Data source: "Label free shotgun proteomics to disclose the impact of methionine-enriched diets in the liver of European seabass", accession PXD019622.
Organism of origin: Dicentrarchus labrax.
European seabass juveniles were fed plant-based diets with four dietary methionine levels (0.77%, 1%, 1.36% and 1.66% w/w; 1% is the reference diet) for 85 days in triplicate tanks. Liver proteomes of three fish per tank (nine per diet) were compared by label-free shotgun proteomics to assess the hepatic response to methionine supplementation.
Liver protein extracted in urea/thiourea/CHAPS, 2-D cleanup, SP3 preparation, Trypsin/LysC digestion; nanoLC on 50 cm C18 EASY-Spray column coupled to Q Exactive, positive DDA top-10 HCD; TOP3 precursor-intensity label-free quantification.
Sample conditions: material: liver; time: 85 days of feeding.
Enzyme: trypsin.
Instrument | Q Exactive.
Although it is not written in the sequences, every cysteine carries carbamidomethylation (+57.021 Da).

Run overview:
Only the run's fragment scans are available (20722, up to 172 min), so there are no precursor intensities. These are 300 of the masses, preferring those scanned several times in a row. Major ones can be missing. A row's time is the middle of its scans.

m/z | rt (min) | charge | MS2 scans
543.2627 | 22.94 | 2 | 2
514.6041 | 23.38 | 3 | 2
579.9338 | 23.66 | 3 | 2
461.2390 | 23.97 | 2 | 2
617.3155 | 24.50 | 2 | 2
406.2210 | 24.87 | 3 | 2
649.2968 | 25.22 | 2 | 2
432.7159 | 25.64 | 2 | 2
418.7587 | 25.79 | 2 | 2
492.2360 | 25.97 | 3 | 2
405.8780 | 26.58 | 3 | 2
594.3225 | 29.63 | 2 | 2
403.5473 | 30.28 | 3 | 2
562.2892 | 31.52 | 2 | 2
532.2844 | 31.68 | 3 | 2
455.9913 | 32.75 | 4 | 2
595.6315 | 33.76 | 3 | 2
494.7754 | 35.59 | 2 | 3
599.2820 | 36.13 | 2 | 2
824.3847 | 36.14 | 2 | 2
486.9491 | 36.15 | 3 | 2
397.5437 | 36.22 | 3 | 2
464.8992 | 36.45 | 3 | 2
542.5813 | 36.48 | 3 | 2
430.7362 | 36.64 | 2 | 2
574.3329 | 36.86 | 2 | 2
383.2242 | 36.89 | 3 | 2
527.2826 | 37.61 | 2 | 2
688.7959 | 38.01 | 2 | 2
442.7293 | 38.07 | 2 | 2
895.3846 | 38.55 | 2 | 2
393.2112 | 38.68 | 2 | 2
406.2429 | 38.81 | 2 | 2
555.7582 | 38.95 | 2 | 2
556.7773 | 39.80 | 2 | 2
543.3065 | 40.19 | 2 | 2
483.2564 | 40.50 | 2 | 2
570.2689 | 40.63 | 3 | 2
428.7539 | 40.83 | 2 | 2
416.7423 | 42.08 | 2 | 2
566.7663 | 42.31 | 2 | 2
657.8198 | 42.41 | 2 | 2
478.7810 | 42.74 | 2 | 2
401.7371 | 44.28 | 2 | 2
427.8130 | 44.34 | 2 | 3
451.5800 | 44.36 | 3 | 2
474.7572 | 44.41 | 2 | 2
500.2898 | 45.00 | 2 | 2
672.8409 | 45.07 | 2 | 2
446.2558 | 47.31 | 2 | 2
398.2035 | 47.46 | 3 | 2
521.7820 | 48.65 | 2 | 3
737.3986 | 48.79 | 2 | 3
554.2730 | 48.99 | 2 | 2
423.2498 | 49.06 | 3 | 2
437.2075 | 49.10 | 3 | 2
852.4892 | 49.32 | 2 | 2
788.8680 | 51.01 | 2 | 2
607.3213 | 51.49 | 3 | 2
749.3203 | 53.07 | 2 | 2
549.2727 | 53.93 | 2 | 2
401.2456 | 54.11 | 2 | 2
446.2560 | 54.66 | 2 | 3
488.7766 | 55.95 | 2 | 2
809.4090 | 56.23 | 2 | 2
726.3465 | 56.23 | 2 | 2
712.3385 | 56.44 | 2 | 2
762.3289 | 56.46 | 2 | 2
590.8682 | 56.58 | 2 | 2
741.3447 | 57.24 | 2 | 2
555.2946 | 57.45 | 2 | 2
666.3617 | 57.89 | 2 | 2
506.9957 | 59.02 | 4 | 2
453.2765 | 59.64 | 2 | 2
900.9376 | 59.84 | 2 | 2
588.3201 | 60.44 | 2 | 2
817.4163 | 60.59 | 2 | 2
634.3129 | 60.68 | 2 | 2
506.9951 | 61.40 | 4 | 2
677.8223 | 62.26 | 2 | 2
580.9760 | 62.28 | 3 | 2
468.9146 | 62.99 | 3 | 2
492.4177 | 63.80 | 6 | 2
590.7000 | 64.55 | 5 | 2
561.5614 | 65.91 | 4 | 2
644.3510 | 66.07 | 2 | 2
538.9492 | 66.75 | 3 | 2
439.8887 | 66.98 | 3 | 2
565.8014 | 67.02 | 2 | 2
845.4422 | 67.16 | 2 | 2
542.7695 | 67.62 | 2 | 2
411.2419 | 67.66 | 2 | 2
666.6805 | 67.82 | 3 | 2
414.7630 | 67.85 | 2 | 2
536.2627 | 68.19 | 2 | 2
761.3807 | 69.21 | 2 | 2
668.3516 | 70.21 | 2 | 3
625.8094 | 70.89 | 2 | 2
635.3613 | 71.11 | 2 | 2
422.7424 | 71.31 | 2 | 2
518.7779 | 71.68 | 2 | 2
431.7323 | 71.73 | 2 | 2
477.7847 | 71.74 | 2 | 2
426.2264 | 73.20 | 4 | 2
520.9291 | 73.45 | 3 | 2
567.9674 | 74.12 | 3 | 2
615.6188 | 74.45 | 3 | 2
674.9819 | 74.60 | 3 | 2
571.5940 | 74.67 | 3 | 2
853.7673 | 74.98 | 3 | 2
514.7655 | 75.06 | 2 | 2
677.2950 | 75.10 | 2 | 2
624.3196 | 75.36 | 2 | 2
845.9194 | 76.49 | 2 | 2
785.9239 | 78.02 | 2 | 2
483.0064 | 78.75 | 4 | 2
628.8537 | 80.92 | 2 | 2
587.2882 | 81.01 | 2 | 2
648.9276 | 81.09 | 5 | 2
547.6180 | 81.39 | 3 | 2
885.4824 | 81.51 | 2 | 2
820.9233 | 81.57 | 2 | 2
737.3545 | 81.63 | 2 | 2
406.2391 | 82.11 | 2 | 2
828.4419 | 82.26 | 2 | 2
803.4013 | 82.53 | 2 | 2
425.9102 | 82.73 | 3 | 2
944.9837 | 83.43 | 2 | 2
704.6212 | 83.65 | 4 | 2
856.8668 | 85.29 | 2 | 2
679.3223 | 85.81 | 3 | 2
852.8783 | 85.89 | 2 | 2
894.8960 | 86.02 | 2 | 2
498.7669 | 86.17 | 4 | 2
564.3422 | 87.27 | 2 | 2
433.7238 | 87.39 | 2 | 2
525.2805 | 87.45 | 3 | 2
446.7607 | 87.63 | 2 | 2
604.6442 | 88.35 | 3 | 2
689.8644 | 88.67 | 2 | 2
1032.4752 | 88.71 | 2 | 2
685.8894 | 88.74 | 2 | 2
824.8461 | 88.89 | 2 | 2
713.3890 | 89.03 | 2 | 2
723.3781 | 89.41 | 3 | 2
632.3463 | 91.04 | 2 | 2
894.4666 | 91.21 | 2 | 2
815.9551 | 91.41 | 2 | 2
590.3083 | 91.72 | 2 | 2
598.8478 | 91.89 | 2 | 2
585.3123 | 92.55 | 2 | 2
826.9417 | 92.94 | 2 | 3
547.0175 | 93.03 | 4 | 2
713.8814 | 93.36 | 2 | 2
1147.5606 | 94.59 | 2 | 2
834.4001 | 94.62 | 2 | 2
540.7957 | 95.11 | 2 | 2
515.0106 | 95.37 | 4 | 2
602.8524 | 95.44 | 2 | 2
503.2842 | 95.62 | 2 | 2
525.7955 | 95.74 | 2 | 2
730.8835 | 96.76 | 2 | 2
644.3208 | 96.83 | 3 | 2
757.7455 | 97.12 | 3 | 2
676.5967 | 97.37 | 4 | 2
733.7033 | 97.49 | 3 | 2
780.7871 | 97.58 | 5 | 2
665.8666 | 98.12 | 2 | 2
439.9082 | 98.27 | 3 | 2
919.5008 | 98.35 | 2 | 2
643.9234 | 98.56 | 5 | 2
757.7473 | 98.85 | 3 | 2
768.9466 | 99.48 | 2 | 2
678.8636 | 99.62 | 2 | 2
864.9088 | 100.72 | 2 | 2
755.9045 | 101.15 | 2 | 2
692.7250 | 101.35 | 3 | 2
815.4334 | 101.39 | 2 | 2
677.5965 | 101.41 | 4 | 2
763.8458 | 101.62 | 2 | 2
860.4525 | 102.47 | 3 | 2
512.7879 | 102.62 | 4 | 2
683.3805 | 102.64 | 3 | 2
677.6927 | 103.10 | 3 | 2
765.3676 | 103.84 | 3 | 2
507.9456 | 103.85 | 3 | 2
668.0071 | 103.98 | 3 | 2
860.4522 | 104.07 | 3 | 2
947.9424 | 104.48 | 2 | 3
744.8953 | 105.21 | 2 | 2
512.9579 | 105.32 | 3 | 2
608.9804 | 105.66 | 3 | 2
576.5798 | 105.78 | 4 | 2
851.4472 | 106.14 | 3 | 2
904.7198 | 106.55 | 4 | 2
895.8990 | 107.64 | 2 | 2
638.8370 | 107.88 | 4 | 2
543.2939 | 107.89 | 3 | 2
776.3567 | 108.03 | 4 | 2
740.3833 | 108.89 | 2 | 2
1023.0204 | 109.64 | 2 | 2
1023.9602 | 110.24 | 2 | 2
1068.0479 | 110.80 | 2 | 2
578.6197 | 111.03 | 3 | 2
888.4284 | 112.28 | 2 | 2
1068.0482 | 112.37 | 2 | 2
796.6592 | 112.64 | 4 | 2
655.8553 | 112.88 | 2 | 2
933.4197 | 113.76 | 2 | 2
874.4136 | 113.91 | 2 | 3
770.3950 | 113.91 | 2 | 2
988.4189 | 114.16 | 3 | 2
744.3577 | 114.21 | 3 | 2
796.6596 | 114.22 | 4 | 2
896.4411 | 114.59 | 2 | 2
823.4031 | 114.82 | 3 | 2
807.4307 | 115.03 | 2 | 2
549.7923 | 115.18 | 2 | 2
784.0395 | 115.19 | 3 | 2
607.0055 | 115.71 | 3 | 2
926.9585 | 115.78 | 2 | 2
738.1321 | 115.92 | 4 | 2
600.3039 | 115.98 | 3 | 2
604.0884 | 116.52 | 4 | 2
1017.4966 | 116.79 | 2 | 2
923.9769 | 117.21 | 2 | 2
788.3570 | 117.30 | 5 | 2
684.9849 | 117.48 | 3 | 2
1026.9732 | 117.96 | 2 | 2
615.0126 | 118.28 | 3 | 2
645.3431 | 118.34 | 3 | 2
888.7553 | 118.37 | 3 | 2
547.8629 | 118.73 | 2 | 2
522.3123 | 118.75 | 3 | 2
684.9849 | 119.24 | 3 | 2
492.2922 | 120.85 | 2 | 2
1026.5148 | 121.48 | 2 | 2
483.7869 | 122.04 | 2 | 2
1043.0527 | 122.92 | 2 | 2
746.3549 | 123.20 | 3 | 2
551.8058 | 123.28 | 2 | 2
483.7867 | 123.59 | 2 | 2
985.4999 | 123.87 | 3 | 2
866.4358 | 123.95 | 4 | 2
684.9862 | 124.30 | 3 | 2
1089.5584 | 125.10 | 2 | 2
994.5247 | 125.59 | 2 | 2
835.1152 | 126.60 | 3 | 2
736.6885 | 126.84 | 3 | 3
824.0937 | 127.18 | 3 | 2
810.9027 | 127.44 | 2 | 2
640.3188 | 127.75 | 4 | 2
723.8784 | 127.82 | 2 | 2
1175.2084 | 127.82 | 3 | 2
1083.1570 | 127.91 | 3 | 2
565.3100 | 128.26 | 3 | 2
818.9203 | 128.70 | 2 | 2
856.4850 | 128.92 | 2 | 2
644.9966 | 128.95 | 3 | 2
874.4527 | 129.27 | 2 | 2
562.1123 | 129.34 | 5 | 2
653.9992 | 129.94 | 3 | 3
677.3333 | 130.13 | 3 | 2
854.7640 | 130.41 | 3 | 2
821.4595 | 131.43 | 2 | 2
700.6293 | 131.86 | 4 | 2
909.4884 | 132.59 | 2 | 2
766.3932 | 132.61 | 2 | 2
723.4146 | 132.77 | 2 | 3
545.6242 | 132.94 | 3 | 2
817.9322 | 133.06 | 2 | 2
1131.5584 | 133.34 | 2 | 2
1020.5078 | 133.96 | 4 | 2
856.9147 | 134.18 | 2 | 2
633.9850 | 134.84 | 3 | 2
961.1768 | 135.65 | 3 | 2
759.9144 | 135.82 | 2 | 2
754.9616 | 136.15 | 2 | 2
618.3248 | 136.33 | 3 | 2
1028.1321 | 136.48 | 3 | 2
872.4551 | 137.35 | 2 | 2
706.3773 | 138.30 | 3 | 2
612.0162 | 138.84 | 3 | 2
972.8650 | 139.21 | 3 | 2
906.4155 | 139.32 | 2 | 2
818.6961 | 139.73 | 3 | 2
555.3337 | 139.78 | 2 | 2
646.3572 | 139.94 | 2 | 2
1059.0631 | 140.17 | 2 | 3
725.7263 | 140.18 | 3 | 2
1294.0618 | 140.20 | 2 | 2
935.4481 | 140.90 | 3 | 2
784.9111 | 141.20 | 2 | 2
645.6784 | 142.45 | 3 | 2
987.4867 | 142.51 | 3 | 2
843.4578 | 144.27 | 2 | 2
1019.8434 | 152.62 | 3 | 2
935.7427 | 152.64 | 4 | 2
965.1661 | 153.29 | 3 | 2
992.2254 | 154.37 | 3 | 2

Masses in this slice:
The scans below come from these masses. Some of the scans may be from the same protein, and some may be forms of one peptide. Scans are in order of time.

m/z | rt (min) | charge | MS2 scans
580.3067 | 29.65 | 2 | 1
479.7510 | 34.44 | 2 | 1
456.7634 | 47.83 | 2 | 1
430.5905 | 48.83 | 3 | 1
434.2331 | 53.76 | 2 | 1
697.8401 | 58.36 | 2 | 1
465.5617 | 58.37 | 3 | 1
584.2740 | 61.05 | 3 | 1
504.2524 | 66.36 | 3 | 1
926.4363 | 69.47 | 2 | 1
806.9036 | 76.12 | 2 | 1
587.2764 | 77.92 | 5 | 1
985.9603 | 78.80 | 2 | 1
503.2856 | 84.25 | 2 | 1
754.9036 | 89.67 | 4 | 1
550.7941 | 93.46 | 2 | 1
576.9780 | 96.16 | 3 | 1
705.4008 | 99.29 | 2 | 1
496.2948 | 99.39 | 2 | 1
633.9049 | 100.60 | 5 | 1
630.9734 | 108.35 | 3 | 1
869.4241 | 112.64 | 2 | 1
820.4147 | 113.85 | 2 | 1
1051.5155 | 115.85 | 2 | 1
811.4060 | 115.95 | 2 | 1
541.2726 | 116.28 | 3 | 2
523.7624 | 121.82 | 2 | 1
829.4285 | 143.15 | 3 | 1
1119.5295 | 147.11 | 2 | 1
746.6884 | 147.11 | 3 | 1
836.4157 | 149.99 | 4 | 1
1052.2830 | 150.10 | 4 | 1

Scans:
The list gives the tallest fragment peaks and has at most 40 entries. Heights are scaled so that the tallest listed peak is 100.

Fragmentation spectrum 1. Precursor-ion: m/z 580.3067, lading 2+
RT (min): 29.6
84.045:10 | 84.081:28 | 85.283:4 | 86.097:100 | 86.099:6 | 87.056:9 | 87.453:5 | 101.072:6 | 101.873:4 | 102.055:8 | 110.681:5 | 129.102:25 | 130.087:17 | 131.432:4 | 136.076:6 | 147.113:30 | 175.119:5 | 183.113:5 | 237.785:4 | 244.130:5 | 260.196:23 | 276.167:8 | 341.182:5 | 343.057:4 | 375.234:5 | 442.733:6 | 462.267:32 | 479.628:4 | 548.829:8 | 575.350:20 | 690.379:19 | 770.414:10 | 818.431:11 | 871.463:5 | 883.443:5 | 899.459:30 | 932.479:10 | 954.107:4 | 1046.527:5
Peptide call: INNQDISVTR, probability 99%
Source protein: Inter-alpha-trypsin inhibitor heavy chain 3b, tandem duplicate 1 (LOC127372346, A0A8P4KPX1)
Peak labels:
175.119 y1 +R
276.167 y2 +T
375.234 y3 +V
462.267 y4 +S
575.350 y5 +I
690.379 y6 +D
818.431 y7 +Q
932.479 y8 +N
1046.527 y9 +N
84.045 Imm-Q-NH3
86.097 Imm-L/I
87.056 Imm-N
101.072 Imm-Q

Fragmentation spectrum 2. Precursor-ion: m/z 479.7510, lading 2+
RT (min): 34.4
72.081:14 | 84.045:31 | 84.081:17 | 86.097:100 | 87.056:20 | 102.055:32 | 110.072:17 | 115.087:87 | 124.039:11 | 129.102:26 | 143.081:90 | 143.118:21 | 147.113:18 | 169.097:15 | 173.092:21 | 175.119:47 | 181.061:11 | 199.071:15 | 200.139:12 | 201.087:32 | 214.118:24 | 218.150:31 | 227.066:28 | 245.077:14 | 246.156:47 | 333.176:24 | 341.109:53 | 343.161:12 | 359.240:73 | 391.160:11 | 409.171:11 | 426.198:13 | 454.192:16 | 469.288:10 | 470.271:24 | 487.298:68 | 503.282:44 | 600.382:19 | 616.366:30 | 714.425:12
Peptide call: EDNLQLAR, probability 99%
Source protein: Complement component c3-1 (C3, F8R8R0)
Peak labels:
175.119 y1 +R
246.156 y2 +A
359.240 y3 +L
487.298 y4 +Q
600.382 y5 +L
714.425 y6 +N
245.077 b2 +ED
469.288 y4-H2O
470.271 y4-NH3
227.066 b2-H2O
341.109 b3-H2O
454.192 b4-H2O
102.055 a1
343.161 internal DNL
84.045 Imm-E-H2O
86.097 Imm-L/I
87.056 Imm-N

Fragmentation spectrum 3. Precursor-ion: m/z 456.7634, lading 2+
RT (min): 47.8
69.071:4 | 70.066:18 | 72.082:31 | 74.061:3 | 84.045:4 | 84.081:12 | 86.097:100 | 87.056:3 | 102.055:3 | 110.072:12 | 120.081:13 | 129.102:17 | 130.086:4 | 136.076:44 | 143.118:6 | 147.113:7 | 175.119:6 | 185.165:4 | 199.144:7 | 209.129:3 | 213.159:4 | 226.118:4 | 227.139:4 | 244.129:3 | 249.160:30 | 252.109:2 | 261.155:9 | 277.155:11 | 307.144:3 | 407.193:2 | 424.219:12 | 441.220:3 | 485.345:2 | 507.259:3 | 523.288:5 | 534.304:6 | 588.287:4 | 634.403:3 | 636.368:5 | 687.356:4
Peptide call: IYIVYNK, probability 99%
Source protein: U1 small nuclear ribonucleoprotein 70 kDa (A0A8C4DZ78)
Peak labels:
147.113 y1 +K
261.155 y2 +N
424.219 y3 +Y
523.288 y4 +V
636.368 y5 +I
277.155 b2 +IY
129.102 y1-H2O
130.086 y1-NH3
244.129 y2-NH3
407.193 y3-NH3
249.160 a2
185.165 internal IV-CO
213.159 internal IV
72.082 Imm-V
84.081 Imm-K-NH3
86.097 Imm-L/I
87.056 Imm-N
136.076 Imm-Y

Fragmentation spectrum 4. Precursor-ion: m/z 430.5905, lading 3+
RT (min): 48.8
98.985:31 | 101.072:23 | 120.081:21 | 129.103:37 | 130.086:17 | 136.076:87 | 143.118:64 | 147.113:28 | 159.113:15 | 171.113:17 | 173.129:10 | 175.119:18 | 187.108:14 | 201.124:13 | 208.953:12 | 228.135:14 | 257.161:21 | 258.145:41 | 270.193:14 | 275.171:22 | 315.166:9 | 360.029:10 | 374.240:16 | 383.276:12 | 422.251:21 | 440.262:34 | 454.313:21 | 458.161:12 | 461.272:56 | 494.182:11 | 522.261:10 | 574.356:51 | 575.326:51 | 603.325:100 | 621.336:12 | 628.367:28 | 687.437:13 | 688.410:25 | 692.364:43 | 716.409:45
Peptide call: RPVSYLLSVQK, probability 99%
Source protein: Complement C4B (Chido/Rodgers blood group) (LOC127366977, A0A8C4ES51)
Peak labels:
147.113 y1 +K
275.171 y2 +Q
374.240 y3 +V
461.272 y4 +S
574.356 y5 +L
687.437 y6 +L
440.262 b4
603.325 b5 +Y
716.409 b6 +L
129.103 y1-H2O
130.086 y1-NH3
257.161 y2-H2O
258.145 y2-NH3
422.251 b4-H2O
688.410 a6
159.113 internal VS-CO
173.129 internal LS-CO
187.108 internal VS
201.124 internal LS
228.135 internal VQ
315.166 internal SVQ
101.072 Imm-Q
136.076 Imm-Y

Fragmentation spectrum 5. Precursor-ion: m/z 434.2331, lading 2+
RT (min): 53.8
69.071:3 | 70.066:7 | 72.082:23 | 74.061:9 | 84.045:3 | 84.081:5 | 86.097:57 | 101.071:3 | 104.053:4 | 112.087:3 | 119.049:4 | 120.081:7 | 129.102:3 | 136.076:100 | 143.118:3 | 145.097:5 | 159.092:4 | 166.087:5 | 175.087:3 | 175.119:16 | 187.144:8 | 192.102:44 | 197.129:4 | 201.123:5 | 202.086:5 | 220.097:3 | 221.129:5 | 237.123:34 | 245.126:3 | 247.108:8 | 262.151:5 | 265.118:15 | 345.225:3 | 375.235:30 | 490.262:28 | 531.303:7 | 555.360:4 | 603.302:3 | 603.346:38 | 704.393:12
Peptide call: YTIDLSR, probability 99%
Source protein: Complement C4B (Chido/Rodgers blood group) (LOC127366977, A0A8C4ES51)
Peak labels:
175.119 y1 +R
262.151 y2 +S
375.235 y3 +L
490.262 y4 +D
603.346 y5 +I
704.393 y6 +T
265.118 b2 +YT
245.126 y2-NH3
247.108 b2-H2O
237.123 a2
201.123 internal LS
74.061 Imm-T
86.097 Imm-L/I
112.087 Imm-R-NH3
136.076 Imm-Y

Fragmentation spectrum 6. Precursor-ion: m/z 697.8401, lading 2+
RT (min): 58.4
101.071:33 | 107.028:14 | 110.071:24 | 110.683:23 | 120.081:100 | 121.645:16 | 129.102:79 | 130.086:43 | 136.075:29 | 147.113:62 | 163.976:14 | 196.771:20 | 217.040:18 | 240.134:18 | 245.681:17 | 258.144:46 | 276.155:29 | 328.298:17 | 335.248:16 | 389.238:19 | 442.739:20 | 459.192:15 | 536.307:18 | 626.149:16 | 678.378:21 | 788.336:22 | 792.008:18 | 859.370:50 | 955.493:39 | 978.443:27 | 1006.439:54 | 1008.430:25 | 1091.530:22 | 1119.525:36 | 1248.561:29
Peptide call: DRQEGMAAFIEK, probability 99%
Source protein: Enoyl CoA hydratase domain containing 2 (echdc2, A0A8P4G9I0)
Peak labels:
147.113 y1 +K
276.155 y2 +E
389.238 y3 +I
536.307 y4 +F
678.378 y6 +AA
788.336 b7
859.370 b8 +A
1006.439 b9 +F
1119.525 b10 +I
1248.561 b11 +E
129.102 y1-H2O
130.086 y1-NH3
258.144 y2-H2O
978.443 a9
1091.530 a10
101.071 Imm-Q
120.081 Imm-F

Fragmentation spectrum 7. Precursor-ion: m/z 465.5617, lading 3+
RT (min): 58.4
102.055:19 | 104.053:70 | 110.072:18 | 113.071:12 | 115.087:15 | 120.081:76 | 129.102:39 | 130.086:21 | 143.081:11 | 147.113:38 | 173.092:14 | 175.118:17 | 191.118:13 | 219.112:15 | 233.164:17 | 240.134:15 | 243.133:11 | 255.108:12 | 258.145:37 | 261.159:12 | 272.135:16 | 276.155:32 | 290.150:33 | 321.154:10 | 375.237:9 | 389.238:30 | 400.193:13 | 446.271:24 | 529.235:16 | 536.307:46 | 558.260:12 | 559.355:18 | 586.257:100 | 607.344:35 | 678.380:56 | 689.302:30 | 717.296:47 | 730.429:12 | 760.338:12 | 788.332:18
The same neutral mass as scan 6, at another charge and at about the same time. Recurring here: that scan's b7, y1, y2, y3, y4 and y6.
Peptide call: DRQEGMAAFIEK, probability 99%
Source protein: Enoyl CoA hydratase domain containing 2 (echdc2, A0A8P4G9I0)
Peak labels:
147.113 y1 +K
276.155 y2 +E
389.238 y3 +I
536.307 y4 +F
607.344 y5 +A
678.380 y6 +A
272.135 b2 +DR
400.193 b3 +Q
529.235 b4 +E
586.257 b5 +G
717.296 b6 +M
788.332 b7 +A
129.102 y1-H2O
130.086 y1-NH3
258.145 y2-H2O
255.108 b2-NH3
558.260 a5
689.302 a6
760.338 a7
115.087 internal AA-CO
143.081 internal AA
191.118 internal AF-CO
219.112 internal AF
233.164 internal FI-CO
243.133 internal IE
261.159 internal FI
290.150 internal AAF
102.055 Imm-E
104.053 Imm-M
120.081 Imm-F

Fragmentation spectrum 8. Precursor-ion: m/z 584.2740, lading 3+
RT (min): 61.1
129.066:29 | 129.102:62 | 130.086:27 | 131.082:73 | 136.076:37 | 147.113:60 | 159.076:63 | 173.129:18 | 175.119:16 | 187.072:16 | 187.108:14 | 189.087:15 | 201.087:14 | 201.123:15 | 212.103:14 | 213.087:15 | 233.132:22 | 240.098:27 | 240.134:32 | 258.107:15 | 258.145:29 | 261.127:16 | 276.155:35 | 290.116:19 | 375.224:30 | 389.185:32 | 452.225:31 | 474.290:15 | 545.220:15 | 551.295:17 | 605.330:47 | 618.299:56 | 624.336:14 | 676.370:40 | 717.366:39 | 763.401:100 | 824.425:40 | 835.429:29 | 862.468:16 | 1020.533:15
Peptide call: SAEQEGEGTVSAMVVEK, probability 90%
Source protein: Signal transducer and activator of transcription (stat1a, A0A8C4GH99)
Peak labels:
147.113 y1 +K
276.155 y2 +E
375.224 y3 +V
474.290 y4 +V
605.330 y5 +M
676.370 y6 +A
763.401 y7 +S
862.468 y8 +V
1020.533 y10 +GT
159.076 b2 +SA
545.220 b5 +EQE
129.102 y1-H2O
130.086 y1-NH3
258.145 y2-H2O
131.082 a2
173.129 internal TV-CO
187.072 internal EG
187.108 internal VS
201.087 internal AE
201.123 internal TV
240.098 internal EQ-H2O
258.107 internal EQ
290.116 internal SAM
389.185 internal VSAM
Probable second peptide in the scan: RGFQEVVTPNIYNSK/3 at m/z 584.64, with b5 618.299, y5 624.336, b6 717.366, y7 835.429

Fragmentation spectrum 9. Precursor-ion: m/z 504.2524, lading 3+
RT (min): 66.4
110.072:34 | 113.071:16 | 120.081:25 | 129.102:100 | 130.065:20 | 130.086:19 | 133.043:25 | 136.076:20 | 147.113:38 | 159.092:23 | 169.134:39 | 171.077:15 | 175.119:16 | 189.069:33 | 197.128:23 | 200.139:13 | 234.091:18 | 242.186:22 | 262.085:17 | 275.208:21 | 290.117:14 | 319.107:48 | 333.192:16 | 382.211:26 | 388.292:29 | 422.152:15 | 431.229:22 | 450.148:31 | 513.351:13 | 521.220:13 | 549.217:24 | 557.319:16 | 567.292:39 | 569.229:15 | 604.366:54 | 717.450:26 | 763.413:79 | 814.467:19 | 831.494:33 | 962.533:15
Peptide call: CTGMVMNLTDLKK, probability 99%
Source protein: 6-pyruvoyl tetrahydrobiopterin synthase (pts, A0A8P4GUM0)
Peak labels:
147.113 y1 +K
275.208 y2 +K
388.292 y3 +L
604.366 y5 +TD
717.450 y6 +L
831.494 y7 +N
962.533 y8 +M
262.085 b2 +CT
319.107 b3 +G
450.148 b4 +M
549.217 b5 +V
129.102 y1-H2O
130.086 y1-NH3
814.467 y7-NH3
133.043 a1
234.091 a2
422.152 a4
521.220 a5
290.117 internal TGM

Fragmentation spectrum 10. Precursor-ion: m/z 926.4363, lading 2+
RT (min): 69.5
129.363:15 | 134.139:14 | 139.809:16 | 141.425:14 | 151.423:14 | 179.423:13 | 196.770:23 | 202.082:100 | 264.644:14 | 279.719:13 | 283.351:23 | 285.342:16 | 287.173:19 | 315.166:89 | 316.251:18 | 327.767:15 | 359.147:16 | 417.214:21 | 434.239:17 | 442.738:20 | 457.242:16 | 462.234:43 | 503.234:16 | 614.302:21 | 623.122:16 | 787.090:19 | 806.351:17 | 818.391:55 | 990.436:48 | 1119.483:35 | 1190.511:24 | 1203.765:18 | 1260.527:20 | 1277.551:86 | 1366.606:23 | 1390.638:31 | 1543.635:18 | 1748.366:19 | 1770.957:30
Peptide call: SNIFISAEGDGFGSSHAR, probability 99%
Source protein: Complement C4B (Chido/Rodgers blood group) (LOC127366977, A0A8C4ES51)
Peak labels:
614.302 y6
818.391 y8 +GF
990.436 y10 +GD
1119.483 y11 +E
1190.511 y12 +A
1277.551 y13 +S
1390.638 y14 +I
202.082 b2 +SN
315.166 b3 +I
462.234 b4 +F
1260.527 y13-NH3
287.173 a3
434.239 a4

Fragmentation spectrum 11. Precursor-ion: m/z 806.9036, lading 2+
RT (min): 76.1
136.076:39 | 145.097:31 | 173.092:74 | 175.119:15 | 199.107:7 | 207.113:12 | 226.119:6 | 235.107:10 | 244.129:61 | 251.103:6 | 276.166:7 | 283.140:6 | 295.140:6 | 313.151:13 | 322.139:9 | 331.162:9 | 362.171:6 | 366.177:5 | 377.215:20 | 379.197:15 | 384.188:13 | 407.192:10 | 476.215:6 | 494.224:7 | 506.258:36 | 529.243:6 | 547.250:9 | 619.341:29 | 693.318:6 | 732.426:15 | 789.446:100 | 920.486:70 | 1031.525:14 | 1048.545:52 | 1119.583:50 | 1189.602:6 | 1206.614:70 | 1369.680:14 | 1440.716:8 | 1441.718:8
Peptide call: TAAYSAQMGLIETTR, probability 99%
Source protein: Enoyl CoA hydratase domain containing 2 (echdc2, A0A8P4G9I0)
Peak labels:
175.119 y1 +R
276.166 y2 +T
377.215 y3 +T
506.258 y4 +E
619.341 y5 +I
732.426 y6 +L
789.446 y7 +G
920.486 y8 +M
1048.545 y9 +Q
1119.583 y10 +A
1206.614 y11 +S
1369.680 y12 +Y
1440.716 y13 +A
173.092 b2 +TA
244.129 b3 +A
407.192 b4 +Y
494.224 b5 +S
693.318 b7 +AQ
1031.525 y9-NH3
226.119 b3-H2O
476.215 b5-H2O
547.250 b6-H2O
145.097 a2
379.197 a4
207.113 internal AY-CO
235.107 internal AY
251.103 internal YS
322.139 internal AYS
136.076 Imm-Y
1441.718 y13 iso1

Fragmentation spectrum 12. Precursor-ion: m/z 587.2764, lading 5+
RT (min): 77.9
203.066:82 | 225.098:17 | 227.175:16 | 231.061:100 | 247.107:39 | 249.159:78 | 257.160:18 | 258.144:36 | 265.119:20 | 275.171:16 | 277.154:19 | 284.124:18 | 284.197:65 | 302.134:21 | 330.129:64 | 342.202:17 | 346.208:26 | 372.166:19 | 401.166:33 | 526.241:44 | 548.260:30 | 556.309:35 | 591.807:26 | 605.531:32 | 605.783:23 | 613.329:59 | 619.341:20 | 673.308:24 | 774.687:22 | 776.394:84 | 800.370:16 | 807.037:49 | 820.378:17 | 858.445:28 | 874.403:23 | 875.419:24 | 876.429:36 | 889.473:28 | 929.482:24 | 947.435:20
Peptide call: DDVALPGFSHFFKENSDEEREHAQK, probability 90%
Source protein: Ferritin (LOC127355820, A0A8C4NT77)
Peak labels:
275.171 y2 +QK
346.208 y3 +A
800.370 y13++
947.435 y15++ +FF
774.687 y19+++
807.037 y20+++ +P
231.061 b2 +DD
330.129 b3 +V
401.166 b4 +A
257.160 y2-H2O
258.144 y2-NH3
203.066 a2
302.134 a3
284.197 internal VAL
372.166 internal FSH
526.241 internal PGFSH
673.308 internal PGFSHF

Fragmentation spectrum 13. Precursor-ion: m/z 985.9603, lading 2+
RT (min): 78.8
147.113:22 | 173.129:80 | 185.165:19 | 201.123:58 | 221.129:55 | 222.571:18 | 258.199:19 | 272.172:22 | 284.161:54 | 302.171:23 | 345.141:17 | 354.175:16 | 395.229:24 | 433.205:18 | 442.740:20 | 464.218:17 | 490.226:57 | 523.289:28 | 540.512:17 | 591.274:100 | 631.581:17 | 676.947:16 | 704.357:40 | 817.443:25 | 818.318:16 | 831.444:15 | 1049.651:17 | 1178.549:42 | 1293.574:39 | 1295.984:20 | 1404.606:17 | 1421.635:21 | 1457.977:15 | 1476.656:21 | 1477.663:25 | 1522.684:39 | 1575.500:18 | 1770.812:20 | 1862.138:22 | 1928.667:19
Peptide call: TVTFTQDSNCLLTGGNDK, probability 99%
Source protein: Serine-threonine kinase receptor-associated protein (A0A8C4ECS0)
Peak labels:
147.113 y1 +K
433.205 y4 +GND
490.226 y5 +G
591.274 y6 +T
704.357 y7 +L
817.443 y8 +L
1178.549 y11 +SNC
1293.574 y12 +D
1421.635 y13 +Q
1522.684 y14 +T
1770.812 y16 +TF
201.123 b2 +TV
302.171 b3 +T
1404.606 y13-NH3
284.161 b3-H2O
173.129 a2
345.141 internal TQD

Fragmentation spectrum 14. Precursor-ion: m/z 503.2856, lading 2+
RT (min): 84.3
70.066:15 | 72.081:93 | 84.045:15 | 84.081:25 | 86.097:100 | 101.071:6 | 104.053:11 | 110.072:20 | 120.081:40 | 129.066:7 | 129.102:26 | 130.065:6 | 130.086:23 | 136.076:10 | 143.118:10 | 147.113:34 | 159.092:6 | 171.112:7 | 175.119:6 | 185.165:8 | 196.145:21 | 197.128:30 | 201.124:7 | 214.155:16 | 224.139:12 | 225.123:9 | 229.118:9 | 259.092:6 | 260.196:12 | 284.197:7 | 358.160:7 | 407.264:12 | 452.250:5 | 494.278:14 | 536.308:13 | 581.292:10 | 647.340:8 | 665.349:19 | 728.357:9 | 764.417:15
Peptide call: QLVEEFLK, probability 99%
Source protein: Carnitine O-acetyltransferase (LOC127376244, A0A8C4P0T1)
Peak labels:
147.113 y1 +K
260.196 y2 +L
407.264 y3 +F
536.308 y4 +E
665.349 y5 +E
764.417 y6 +V
129.102 y1-H2O
130.086 y1-NH3
647.340 y5-H2O
224.139 b2-H2O
225.123 b2-NH3
452.250 b4-H2O
581.292 b5-H2O
728.357 b6-H2O
101.071 a1
214.155 a2
494.278 precursor-H2O++
201.124 internal VE-CO
229.118 internal VE
259.092 internal EE
358.160 internal VEE
72.081 Imm-V
84.045 Imm-E-H2O
84.081 Imm-K-NH3
86.097 Imm-L/I
120.081 Imm-F

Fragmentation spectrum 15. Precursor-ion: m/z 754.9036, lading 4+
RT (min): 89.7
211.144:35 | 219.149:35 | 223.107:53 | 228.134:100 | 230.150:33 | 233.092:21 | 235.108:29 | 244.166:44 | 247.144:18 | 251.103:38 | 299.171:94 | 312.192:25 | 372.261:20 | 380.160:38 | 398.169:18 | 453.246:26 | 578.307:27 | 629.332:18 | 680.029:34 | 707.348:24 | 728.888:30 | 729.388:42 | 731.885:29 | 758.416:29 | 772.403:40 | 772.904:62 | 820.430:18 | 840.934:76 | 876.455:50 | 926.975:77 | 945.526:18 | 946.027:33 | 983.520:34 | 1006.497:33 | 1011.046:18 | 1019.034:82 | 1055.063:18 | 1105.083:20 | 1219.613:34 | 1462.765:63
Peptide call: YSFVTPLTSMVVTKPQGENTDVLHKPK, probability 90%
Source protein: Inter-alpha-trypsin inhibitor heavy chain 3b, tandem duplicate 1 (LOC127372346, A0A8P4KPX1)
Peak labels:
244.166 y2 +PK
372.261 y3 +K
1462.765 y13
731.885 y13++
945.526 y17++
1011.046 y18++ +M
1105.083 y20++ +TS
251.103 b2 +YS
398.169 b3 +F
233.092 b2-H2O
380.160 b3-H2O
223.107 a2
312.192 internal TPL
629.332 internal PLTSMV
946.027 y17++ iso1

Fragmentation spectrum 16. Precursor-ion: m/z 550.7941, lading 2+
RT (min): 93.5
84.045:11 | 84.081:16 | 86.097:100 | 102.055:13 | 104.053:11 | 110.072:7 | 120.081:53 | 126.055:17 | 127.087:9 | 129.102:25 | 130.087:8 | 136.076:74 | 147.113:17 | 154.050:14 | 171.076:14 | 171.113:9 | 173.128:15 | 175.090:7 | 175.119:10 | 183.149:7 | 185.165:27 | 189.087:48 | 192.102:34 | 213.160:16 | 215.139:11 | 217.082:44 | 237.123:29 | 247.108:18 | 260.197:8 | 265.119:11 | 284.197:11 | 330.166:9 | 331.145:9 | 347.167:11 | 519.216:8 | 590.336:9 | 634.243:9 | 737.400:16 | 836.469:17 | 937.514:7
Peptide call: YTVFCGLIK, probability 99%
Source protein: Eukaryotic translation initiation factor 3 subunit M (EIF3M, A0A8P4KPK7)
Peak labels:
147.113 y1 +K
260.197 y2 +I
590.336 y5 +CGL
737.400 y6 +F
836.469 y7 +V
937.514 y8 +T
265.119 b2 +YT
129.102 y1-H2O
130.087 y1-NH3
247.108 b2-H2O
237.123 a2
171.113 internal GL
284.197 internal GLI
331.145 internal CGL
84.081 Imm-K-NH3
86.097 Imm-L/I
120.081 Imm-F
136.076 Imm-Y

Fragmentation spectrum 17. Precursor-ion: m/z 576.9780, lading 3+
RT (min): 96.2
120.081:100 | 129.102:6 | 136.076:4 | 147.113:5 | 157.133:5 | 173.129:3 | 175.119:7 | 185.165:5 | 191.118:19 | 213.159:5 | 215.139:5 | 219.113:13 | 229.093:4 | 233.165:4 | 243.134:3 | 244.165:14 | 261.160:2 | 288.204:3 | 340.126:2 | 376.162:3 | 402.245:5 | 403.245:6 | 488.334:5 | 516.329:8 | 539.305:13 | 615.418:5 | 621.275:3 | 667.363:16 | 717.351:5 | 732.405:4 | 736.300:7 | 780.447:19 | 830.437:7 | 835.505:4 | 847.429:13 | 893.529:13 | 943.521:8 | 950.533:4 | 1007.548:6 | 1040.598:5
Peptide call: FALENNFLLQHNIR, probability 99%
Source protein: Signal transducer and activator of transcription (stat1a, A0A8C4GH99)
Peak labels:
175.119 y1 +R
288.204 y2 +I
402.245 y3 +N
539.305 y4 +H
667.363 y5 +Q
780.447 y6 +L
893.529 y7 +L
1040.598 y8 +F
219.113 b2 +FA
191.118 a2
215.139 internal LE-CO
229.093 internal NN
233.165 internal FL-CO
243.134 internal LE
261.160 internal FL
376.162 internal NNF
120.081 Imm-F

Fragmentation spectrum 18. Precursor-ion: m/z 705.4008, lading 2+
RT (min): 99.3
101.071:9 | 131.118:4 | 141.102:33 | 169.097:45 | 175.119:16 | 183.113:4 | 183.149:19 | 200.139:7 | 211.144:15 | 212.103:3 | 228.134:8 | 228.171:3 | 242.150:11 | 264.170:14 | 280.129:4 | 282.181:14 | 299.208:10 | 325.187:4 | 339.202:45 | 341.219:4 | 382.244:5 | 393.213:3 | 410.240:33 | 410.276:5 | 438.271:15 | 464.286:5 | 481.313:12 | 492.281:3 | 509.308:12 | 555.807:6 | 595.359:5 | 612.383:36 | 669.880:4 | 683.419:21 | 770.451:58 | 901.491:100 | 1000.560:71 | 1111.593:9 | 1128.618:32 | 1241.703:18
Peptide call: APLQVMSAPNLLR, probability 99%
Source protein: Complement component c3-1 (C3, F8R8R0)
Peak labels:
175.119 y1 +R
612.383 y5
683.419 y6 +A
770.451 y7 +S
901.491 y8 +M
1000.560 y9 +V
1128.618 y10 +Q
1241.703 y11 +L
669.880 y12++ +P
169.097 b2 +AP
282.181 b3 +L
410.240 b4 +Q
509.308 b5 +V
595.359 y5-NH3
1111.593 y10-NH3
555.807 y10-H2O++
264.170 b3-H2O
393.213 b4-NH3
492.281 b5-NH3
141.102 a2
382.244 a4
481.313 a5
183.149 internal PL-CO
200.139 internal QV-CO
211.144 internal PL
212.103 internal PN
228.134 internal QV
242.150 internal LQ
325.187 internal PNL
339.202 internal PLQ
341.219 internal LQV
438.271 internal PLQV
101.071 Imm-Q

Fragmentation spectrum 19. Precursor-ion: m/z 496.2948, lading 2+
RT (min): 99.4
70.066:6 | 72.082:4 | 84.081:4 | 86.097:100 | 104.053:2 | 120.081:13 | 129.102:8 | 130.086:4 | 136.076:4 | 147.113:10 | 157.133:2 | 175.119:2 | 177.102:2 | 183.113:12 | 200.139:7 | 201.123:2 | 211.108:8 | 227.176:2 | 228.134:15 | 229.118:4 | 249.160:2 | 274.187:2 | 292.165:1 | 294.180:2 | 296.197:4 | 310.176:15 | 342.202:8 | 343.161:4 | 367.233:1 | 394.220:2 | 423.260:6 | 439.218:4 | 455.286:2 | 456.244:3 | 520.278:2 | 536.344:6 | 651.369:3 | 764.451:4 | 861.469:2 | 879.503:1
Peptide call: LNLDILYK, probability 99%
Source protein: Complement component c3-1 (C3, F8R8R0)
Peak labels:
147.113 y1 +K
310.176 y2 +Y
423.260 y3 +L
536.344 y4 +I
651.369 y5 +D
764.451 y6 +L
228.134 b2 +LN
456.244 b4 +LD
129.102 y1-H2O
130.086 y1-NH3
292.165 y2-H2O
861.469 y7-NH3
211.108 b2-NH3
439.218 b4-NH3
200.139 a2
201.123 internal LD-CO
227.176 internal IL
229.118 internal LD
342.202 internal LDI
343.161 internal NLD
455.286 internal LDIL
84.081 Imm-K-NH3
86.097 Imm-L/I
136.076 Imm-Y

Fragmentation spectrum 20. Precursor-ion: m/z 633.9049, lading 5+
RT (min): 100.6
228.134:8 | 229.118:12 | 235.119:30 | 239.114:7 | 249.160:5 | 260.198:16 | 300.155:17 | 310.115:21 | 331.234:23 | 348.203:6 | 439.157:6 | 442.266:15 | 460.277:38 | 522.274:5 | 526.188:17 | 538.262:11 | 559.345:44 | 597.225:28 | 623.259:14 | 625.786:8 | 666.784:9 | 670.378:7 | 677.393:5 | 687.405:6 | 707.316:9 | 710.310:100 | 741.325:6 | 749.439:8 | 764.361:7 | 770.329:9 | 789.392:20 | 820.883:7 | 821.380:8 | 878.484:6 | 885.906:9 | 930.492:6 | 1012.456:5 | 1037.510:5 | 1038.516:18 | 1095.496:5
Peptide call: LASEHGDPHLCDFLETHYLNEQVEAIK, probability 90%
Source protein: Ferritin (LOC127355820, A0A8C4NT77)
Peak labels:
260.198 y2 +IK
331.234 y3 +A
460.277 y4 +E
559.345 y5 +V
687.405 y6 +Q
930.492 y8 +NE
538.262 b5
710.310 b7 +GD
666.784 b12++
442.266 y4-H2O
670.378 y6-NH3
228.134 internal LN
229.118 internal VE
235.119 internal PH
239.114 internal TH
300.155 internal VEA
310.115 internal HGD
348.203 internal PHL
439.157 internal EHGD
623.259 internal PHLCD
770.329 internal PHLCDF

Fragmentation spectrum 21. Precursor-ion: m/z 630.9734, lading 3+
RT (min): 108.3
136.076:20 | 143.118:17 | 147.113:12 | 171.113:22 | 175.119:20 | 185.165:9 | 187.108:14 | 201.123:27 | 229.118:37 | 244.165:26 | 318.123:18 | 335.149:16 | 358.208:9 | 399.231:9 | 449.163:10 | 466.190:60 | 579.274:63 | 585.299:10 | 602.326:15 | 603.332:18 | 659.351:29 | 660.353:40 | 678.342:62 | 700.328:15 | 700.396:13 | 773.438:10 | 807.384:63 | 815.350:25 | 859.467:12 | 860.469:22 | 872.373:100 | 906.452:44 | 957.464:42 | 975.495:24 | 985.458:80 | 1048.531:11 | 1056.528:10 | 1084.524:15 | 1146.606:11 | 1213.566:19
Peptide call: RLEGEDDGIVEVLMCR, probability 99%
Source protein: Enoyl CoA hydratase domain containing 2 (echdc2, A0A8P4G9I0)
Peak labels:
175.119 y1 +R
335.149 y2 +C
466.190 y3 +M
579.274 y4 +L
678.342 y5 +V
807.384 y6 +E
906.452 y7 +V
399.231 b3 +RLE
585.299 b5 +GE
700.328 b6 +D
815.350 b7 +D
872.373 b8 +G
985.458 b9 +I
1084.524 b10 +V
1213.566 b11 +E
318.123 y2-NH3
449.163 y3-NH3
957.464 a9
1056.528 a10
143.118 internal GI-CO
171.113 internal GI
201.123 internal VE-CO
229.118 internal VE

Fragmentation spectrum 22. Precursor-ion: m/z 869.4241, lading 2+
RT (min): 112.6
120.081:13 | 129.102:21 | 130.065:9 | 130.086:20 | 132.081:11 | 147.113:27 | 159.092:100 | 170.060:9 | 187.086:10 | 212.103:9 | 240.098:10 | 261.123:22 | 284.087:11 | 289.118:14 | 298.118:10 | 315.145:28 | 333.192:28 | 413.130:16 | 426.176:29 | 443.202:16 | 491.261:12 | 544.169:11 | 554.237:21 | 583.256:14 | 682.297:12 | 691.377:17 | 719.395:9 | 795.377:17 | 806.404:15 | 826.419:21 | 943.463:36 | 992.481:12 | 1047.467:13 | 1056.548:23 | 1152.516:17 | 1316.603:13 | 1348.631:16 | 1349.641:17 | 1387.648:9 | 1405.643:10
Peptide call: [Gln->pyro-Glu]-QQWQQLHDSLSAWK, probability 99%
Source protein: Eukaryotic translation initiation factor 3 subunit M (EIF3M, A0A8P4KPK7)
Peak labels:
147.113 y1 +K
333.192 y2 +W
491.261 y4 +SA
691.377 y6 +SL
806.404 y7 +D
943.463 y8 +H
1056.548 y9 +L
240.098 b2 +[Gln->pyro-Glu]-QQ
426.176 b3 +W
554.237 b4 +Q
682.297 b5 +Q
795.377 b6 +L
1047.467 b8 +HD
1405.643 b12
129.102 y1-H2O
130.086 y1-NH3
1316.603 b11-H2O
1387.648 b12-H2O
212.103 a2
315.145 internal QW
443.202 internal QWQ
159.092 Imm-W

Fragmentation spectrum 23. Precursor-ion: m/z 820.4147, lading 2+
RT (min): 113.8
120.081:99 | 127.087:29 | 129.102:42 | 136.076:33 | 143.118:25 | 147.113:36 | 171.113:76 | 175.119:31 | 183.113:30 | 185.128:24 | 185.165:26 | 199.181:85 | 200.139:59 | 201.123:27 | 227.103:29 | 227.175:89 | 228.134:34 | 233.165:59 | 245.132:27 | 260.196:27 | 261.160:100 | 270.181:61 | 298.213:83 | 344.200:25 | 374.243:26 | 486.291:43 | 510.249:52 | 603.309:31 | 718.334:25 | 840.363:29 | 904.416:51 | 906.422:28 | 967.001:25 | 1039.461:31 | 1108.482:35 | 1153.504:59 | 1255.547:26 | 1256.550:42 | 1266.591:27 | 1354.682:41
Peptide call: FLILNAQQSDGMFR, probability 99%
Source protein: Complement component c3-1 (C3, F8R8R0)
Peak labels:
175.119 y1 +R
510.249 y4 +GMF
840.363 y7 +QSD
1039.461 y9 +AQ
1153.504 y10 +N
1266.591 y11 +L
261.160 b2 +FL
374.243 b3 +I
233.165 a2
120.081 Imm-F

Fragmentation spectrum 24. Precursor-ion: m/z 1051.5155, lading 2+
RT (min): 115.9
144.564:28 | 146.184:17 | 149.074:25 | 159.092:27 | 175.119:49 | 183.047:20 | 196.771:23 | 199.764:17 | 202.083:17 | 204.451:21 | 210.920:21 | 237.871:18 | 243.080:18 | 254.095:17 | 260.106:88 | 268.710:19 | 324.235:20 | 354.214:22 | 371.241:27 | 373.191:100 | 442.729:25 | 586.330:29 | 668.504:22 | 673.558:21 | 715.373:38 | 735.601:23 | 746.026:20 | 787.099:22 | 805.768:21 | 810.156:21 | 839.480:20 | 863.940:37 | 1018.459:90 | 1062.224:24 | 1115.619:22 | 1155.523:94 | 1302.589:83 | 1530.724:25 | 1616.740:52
Peptide call: MQLLSNLFHGMDENTPVR, probability 99%
Source protein: Eukaryotic translation initiation factor 3 subunit M (EIF3M, A0A8P4KPK7)
Peak labels:
175.119 y1 +R
371.241 y3 +PV
586.330 y5 +NT
715.373 y6 +E
1018.459 y9 +GMD
1155.523 y10 +H
1302.589 y11 +F
1616.740 y14 +SNL
260.106 b2 +MQ
373.191 b3 +L
354.214 y3-NH3
243.080 b2-NH3
202.083 internal SN

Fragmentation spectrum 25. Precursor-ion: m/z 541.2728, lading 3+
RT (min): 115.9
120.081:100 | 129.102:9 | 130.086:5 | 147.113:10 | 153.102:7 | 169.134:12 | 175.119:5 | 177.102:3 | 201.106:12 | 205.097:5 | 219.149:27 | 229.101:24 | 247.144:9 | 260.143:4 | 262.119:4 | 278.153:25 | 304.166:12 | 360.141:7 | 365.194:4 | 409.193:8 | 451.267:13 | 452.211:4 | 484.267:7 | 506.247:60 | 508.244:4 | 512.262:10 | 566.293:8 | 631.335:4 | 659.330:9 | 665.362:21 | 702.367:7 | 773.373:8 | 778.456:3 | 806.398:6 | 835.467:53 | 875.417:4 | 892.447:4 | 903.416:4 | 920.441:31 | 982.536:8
Peptide call: FGGLHFFNPVPMMK, probability 99%
Source protein: Hydroxyacyl-coenzyme A dehydrogenase, mitochondrial (hadh, A0A8C4ENF5)
Peak labels:
147.113 y1 +K
278.153 y2 +M
409.193 y3 +M
506.247 y4 +P
702.367 y6 +PV
205.097 b2 +FG
262.119 b3 +G
512.262 b5 +LH
659.330 b6 +F
806.398 b7 +F
920.441 b8 +N
129.102 y1-H2O
130.086 y1-NH3
260.143 y2-H2O
903.416 b8-NH3
452.211 b8-NH3++
177.102 a2
484.267 a5
631.335 a6
892.447 a8
201.106 internal PM-CO
229.101 internal PM
360.141 internal PMM
365.194 internal GGLH
120.081 Imm-F

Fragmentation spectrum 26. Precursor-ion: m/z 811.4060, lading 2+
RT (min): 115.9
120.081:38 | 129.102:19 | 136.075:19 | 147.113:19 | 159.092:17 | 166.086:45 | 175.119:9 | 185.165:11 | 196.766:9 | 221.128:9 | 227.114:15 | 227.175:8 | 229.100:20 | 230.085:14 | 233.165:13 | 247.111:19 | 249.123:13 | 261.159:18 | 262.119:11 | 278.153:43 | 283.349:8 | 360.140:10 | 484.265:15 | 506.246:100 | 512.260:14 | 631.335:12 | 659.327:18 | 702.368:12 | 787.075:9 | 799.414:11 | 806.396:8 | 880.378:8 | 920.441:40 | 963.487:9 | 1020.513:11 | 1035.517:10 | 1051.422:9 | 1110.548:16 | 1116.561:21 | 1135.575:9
The same neutral mass as scan 25, at another charge and at about the same time. Recurring here: that scan's b5, b6, b7, b8, y1, y2, y4 and y6.
Peptide call: FGGLHFFNPVPMMK, probability 99%
Source protein: Hydroxyacyl-coenzyme A dehydrogenase, mitochondrial (hadh, A0A8C4ENF5)
Peak labels:
147.113 y1 +K
278.153 y2 +M
506.246 y4 +PM
702.368 y6 +PV
963.487 y8 +FN
1110.548 y9 +F
262.119 b3 +FGG
512.260 b5 +LH
659.327 b6 +F
806.396 b7 +F
920.441 b8 +N
1116.561 b10 +PV
129.102 y1-H2O
484.265 a5
631.335 a6
229.100 internal PM
360.140 internal PMM
120.081 Imm-F

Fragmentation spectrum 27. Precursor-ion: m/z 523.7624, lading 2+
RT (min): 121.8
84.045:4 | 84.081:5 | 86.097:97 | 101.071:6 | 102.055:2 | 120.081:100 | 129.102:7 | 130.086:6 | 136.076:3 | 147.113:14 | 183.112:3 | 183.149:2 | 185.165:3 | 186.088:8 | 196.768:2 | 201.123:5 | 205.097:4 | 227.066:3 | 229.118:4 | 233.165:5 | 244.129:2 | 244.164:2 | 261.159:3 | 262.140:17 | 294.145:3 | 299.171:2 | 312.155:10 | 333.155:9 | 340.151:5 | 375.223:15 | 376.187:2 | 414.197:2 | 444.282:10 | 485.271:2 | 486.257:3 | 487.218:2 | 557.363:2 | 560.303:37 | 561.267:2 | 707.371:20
Peptide call: [Gln->pyro-Glu]-QDIFGQLDK, probability 99%
Source protein: Hydroxyacyl-coenzyme A dehydrogenase, mitochondrial (hadh, A0A8C4ENF5)
Peak labels:
147.113 y1 +K
262.140 y2 +D
375.223 y3 +L
560.303 y5 +GQ
707.371 y6 +F
227.066 b2 +[Gln->pyro-Glu]-QD
340.151 b3 +I
487.218 b4 +F
129.102 y1-H2O
130.086 y1-NH3
244.129 y2-H2O
485.271 y4-H2O
486.257 y4-NH3
84.045 a1
312.155 a3
186.088 internal GQ
201.123 internal DI-CO
205.097 internal FG
229.118 internal DI
233.165 internal IF-CO
261.159 internal IF
299.171 internal GQL
333.155 internal FGQ
376.187 internal DIF
414.197 internal GQLD
84.081 Imm-K-NH3
86.097 Imm-L/I
101.071 Imm-Q
120.081 Imm-F

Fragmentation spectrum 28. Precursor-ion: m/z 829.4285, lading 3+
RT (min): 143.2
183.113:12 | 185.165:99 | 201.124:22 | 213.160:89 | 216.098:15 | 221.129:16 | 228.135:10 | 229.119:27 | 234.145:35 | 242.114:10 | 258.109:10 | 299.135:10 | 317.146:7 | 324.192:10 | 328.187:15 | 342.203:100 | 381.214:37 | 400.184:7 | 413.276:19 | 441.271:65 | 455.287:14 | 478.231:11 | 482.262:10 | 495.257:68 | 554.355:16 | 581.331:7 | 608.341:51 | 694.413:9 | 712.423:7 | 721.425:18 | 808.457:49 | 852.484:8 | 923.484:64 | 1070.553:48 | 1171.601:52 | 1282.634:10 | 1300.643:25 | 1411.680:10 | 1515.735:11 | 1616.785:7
Peptide call: LVEVIGTSATSQETFDSLLNFSK, probability 99%
Source protein: Hydroxyacyl-coenzyme A dehydrogenase, mitochondrial (hadh, A0A8C4ENF5)
Peak labels:
234.145 y2 +SK
381.214 y3 +F
495.257 y4 +N
608.341 y5 +L
721.425 y6 +L
808.457 y7 +S
923.484 y8 +D
1070.553 y9 +F
1171.601 y10 +T
1300.643 y11 +E
1515.735 y13 +SQ
1616.785 y14 +T
213.160 b2 +LV
342.203 b3 +E
441.271 b4 +V
554.355 b5 +I
712.423 b7 +GT
478.231 y4-NH3
1282.634 y11-H2O
1411.680 y12-NH3
324.192 b3-H2O
694.413 b7-H2O
852.484 b9-H2O
185.165 a2
413.276 a4
183.113 internal SL-H2O
201.124 internal SL
216.098 internal SQ
228.135 internal LN
229.119 internal VE
258.109 internal QE
299.135 internal TSQ-H2O
317.146 internal TSQ
328.187 internal VEV

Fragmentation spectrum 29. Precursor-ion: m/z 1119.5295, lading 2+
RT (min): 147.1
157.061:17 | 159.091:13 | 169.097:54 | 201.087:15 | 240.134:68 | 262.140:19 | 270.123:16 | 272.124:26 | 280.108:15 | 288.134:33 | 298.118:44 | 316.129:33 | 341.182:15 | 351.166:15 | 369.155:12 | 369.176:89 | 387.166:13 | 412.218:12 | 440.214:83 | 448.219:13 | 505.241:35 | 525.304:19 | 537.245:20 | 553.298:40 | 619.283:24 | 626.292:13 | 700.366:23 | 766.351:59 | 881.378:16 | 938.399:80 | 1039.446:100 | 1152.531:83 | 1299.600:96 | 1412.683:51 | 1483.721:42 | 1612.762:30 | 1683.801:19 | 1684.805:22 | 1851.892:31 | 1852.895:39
Peptide call: EWAPAAEALFLTGDFNGWDK, probability 99%
Source protein: 1,4-alpha-glucan branching enzyme (gbe1b, A0A8C4IFB1)
Peak labels:
262.140 y2 +DK
448.219 y3 +W
505.241 y4 +G
619.283 y5 +N
766.351 y6 +F
881.378 y7 +D
938.399 y8 +G
1039.446 y9 +T
1152.531 y10 +L
1299.600 y11 +F
1412.683 y12 +L
1483.721 y13 +A
1612.762 y14 +E
1683.801 y15 +A
1851.892 y17 +PA
316.129 b2 +EW
387.166 b3 +A
626.292 b6 +PAA
298.118 b2-H2O
369.155 b3-H2O
537.245 b5-H2O
288.134 a2
169.097 internal AP
201.087 internal AE
240.134 internal APA
272.124 internal AAE
369.176 internal PAAE
440.214 internal PAAEA
553.298 internal PAAEAL
159.091 Imm-W
1684.805 y15 iso1
1852.895 y17 iso1

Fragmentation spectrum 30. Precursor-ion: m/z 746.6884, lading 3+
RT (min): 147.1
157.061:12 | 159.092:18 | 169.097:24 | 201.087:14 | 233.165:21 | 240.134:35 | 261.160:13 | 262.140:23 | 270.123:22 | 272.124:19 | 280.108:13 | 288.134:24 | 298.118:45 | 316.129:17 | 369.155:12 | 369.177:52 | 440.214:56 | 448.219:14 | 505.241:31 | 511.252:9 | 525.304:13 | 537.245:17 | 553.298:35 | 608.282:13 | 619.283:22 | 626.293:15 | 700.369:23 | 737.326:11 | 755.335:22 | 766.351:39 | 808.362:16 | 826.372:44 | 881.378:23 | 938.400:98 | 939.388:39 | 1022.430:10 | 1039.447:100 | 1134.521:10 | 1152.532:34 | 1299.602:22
Same neutral mass as scan 29, at another charge and at about the same time. Shared peaks include scan 29's y4, y5, y6, y7, y8, y9, y10 and y11.
Peptide call: EWAPAAEALFLTGDFNGWDK, probability 99%
Source protein: 1,4-alpha-glucan branching enzyme (gbe1b, A0A8C4IFB1)
Peak labels:
262.140 y2 +DK
448.219 y3 +W
505.241 y4 +G
619.283 y5 +N
766.351 y6 +F
881.378 y7 +D
938.400 y8 +G
1039.447 y9 +T
1152.532 y10 +L
1299.602 y11 +F
316.129 b2 +EW
626.293 b6
755.335 b7 +E
826.372 b8 +A
1022.430 y9-NH3
1134.521 y10-H2O
298.118 b2-H2O
369.155 b3-H2O
537.245 b5-H2O
608.282 b6-H2O
737.326 b7-H2O
808.362 b8-H2O
288.134 a2
169.097 internal AP
201.087 internal AE
233.165 internal LF-CO
240.134 internal APA
261.160 internal LF
272.124 internal AAE
369.177 internal PAAE
440.214 internal PAAEA
553.298 internal PAAEAL
159.092 Imm-W

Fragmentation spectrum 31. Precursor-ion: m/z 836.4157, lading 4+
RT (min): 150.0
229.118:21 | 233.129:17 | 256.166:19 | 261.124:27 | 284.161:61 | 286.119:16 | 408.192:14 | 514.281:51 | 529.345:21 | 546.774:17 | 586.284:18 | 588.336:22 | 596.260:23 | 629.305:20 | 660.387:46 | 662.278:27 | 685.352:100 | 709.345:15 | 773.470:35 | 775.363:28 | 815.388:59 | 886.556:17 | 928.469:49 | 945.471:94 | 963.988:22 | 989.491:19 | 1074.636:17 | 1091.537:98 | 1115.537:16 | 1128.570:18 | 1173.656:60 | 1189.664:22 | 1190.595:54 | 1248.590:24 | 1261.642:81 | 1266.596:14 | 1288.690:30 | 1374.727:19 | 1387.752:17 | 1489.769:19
Peptide call: NLDKDVPYFSSVASTTENLAVYIWDHMVK, probability 99%
Source protein: 6-pyruvoyl tetrahydrobiopterin synthase (pts, A0A8P4GUM0)
Peak labels:
514.281 y4
629.305 y5 +D
815.388 y6 +W
408.192 y6++
928.469 y7 +I
1091.537 y8 +Y
1190.595 y9 +V
1261.642 y10 +A
1374.727 y11 +L
989.491 y17++
586.284 b5
685.352 b6 +V
945.471 b8 +PY
546.774 b9++ +F
1266.596 b11 +SS
1248.590 b11-H2O
229.118 internal LD
233.129 internal PY-CO
261.124 internal PY

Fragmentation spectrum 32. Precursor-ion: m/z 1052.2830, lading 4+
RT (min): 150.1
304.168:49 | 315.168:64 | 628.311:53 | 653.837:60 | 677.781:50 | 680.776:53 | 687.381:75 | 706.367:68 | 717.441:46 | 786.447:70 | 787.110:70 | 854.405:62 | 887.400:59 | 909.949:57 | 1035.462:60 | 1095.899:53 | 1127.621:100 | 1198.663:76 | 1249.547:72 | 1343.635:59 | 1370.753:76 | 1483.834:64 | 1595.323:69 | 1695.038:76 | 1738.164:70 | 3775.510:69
Peptide call: none found

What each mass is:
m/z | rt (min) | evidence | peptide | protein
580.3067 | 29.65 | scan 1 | INNQDISVTR | Inter-alpha-trypsin inhibitor heavy chain 3b, tandem duplicate 1 (A0A8P4KPX1)
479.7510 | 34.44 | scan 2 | EDNLQLAR | Complement component c3-1 (F8R8R0)
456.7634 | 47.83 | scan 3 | IYIVYNK | U1 small nuclear ribonucleoprotein 70 kDa (A0A8C4DZ78)
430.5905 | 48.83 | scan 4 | RPVSYLLSVQK | Complement C4B (Chido/Rodgers blood group) (A0A8C4ES51)
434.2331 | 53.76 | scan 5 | YTIDLSR | Complement C4B (Chido/Rodgers blood group) (A0A8C4ES51)
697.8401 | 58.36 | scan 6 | DRQEGMAAFIEK | echdc2
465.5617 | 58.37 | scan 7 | DRQEGMAAFIEK | echdc2
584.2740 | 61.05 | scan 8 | SAEQEGEGTVSAMVVEK | stat1a
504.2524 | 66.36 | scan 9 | CTGMVMNLTDLKK | pts
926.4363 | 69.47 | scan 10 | SNIFISAEGDGFGSSHAR | Complement C4B (Chido/Rodgers blood group) (A0A8C4ES51)
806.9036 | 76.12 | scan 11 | TAAYSAQMGLIETTR | echdc2
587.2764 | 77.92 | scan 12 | DDVALPGFSHFFKENSDEEREHAQK | Ferritin (A0A8C4NT77)
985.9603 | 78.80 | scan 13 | TVTFTQDSNCLLTGGNDK | Serine-threonine kinase receptor-associated protein (A0A8C4ECS0)
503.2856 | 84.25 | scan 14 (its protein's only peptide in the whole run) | QLVEEFLK | Carnitine O-acetyltransferase (A0A8C4P0T1) (rests on one peptide)
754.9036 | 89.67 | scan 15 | YSFVTPLTSMVVTKPQGENTDVLHKPK | Inter-alpha-trypsin inhibitor heavy chain 3b, tandem duplicate 1 (A0A8P4KPX1)
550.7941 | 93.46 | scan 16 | YTVFCGLIK | EIF3M
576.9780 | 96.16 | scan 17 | FALENNFLLQHNIR | stat1a
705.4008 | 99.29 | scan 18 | APLQVMSAPNLLR | Complement component c3-1 (F8R8R0)
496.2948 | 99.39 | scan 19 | LNLDILYK | Complement component c3-1 (F8R8R0)
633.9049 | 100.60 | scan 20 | LASEHGDPHLCDFLETHYLNEQVEAIK | Ferritin (A0A8C4NT77)
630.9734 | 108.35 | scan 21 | RLEGEDDGIVEVLMCR | echdc2
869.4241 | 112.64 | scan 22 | [Gln->pyro-Glu]-QQWQQLHDSLSAWK | EIF3M
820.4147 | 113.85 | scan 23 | FLILNAQQSDGMFR | Complement component c3-1 (F8R8R0)
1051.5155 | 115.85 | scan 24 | MQLLSNLFHGMDENTPVR | EIF3M
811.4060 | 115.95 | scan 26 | FGGLHFFNPVPMMK | hadh
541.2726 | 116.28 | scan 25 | FGGLHFFNPVPMMK | hadh
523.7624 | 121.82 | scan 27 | [Gln->pyro-Glu]-QDIFGQLDK | hadh
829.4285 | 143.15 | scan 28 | LVEVIGTSATSQETFDSLLNFSK | hadh
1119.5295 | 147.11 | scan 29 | EWAPAAEALFLTGDFNGWDK | gbe1b
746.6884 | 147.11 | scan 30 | EWAPAAEALFLTGDFNGWDK | gbe1b
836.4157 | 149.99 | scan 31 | NLDKDVPYFSSVASTTENLAVYIWDHMVK | pts
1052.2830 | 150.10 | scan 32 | unknown | -

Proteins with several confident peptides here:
- Scans 1 and 15: 2 peptides of Inter-alpha-trypsin inhibitor heavy chain 3b, tandem duplicate 1 (LOC127372346, A0A8P4KPX1). These scans cover residues 563-589 and 873-882 of its 919 residues.
- Scans 2, 18, 19 and 23: 4 peptides of Complement component c3-1 (C3, F8R8R0). These scans cover residues 24-36, 730-737, 1097-1110 and 1192-1199 of its 1653 residues.
- Scans 4, 5 and 10: 3 peptides of Complement C4B (Chido/Rodgers blood group) (LOC127366977, A0A8C4ES51). These scans cover residues 363-369, 960-977 and 1099-1109 of its 1708 residues.
- Scans 6, 7, 11 and 21: 3 peptides of Enoyl CoA hydratase domain containing 2 (echdc2, A0A8P4G9I0). These scans cover residues 74-89, 191-205 and 313-324 of its 332 residues.
- Scans 8 and 17: 2 peptides of Signal transducer and activator of transcription (stat1a, A0A8C4GH99). These scans cover residues 71-84 and 121-137 of its 778 residues.
- Scans 9 and 31: 2 peptides of 6-pyruvoyl tetrahydrobiopterin synthase (pts, A0A8P4GUM0). These scans cover residues 69-81 and 95-123 of its 148 residues.
- Scans 12 and 20: 2 peptides of Ferritin (LOC127355820, A0A8C4NT77). These scans cover residues 45-69 and 121-147 of its 180 residues.
- Scans 16, 22 and 24: 3 peptides of Eukaryotic translation initiation factor 3 subunit M (EIF3M, A0A8P4KPK7). These scans cover residues 123-149 and 365-378 of its 395 residues.
- Scans 25, 26, 27 and 28: 3 peptides of Hydroxyacyl-coenzyme A dehydrogenase, mitochondrial (hadh, A0A8C4ENF5). These scans cover residues 123-131 and 161-197 of its 314 residues.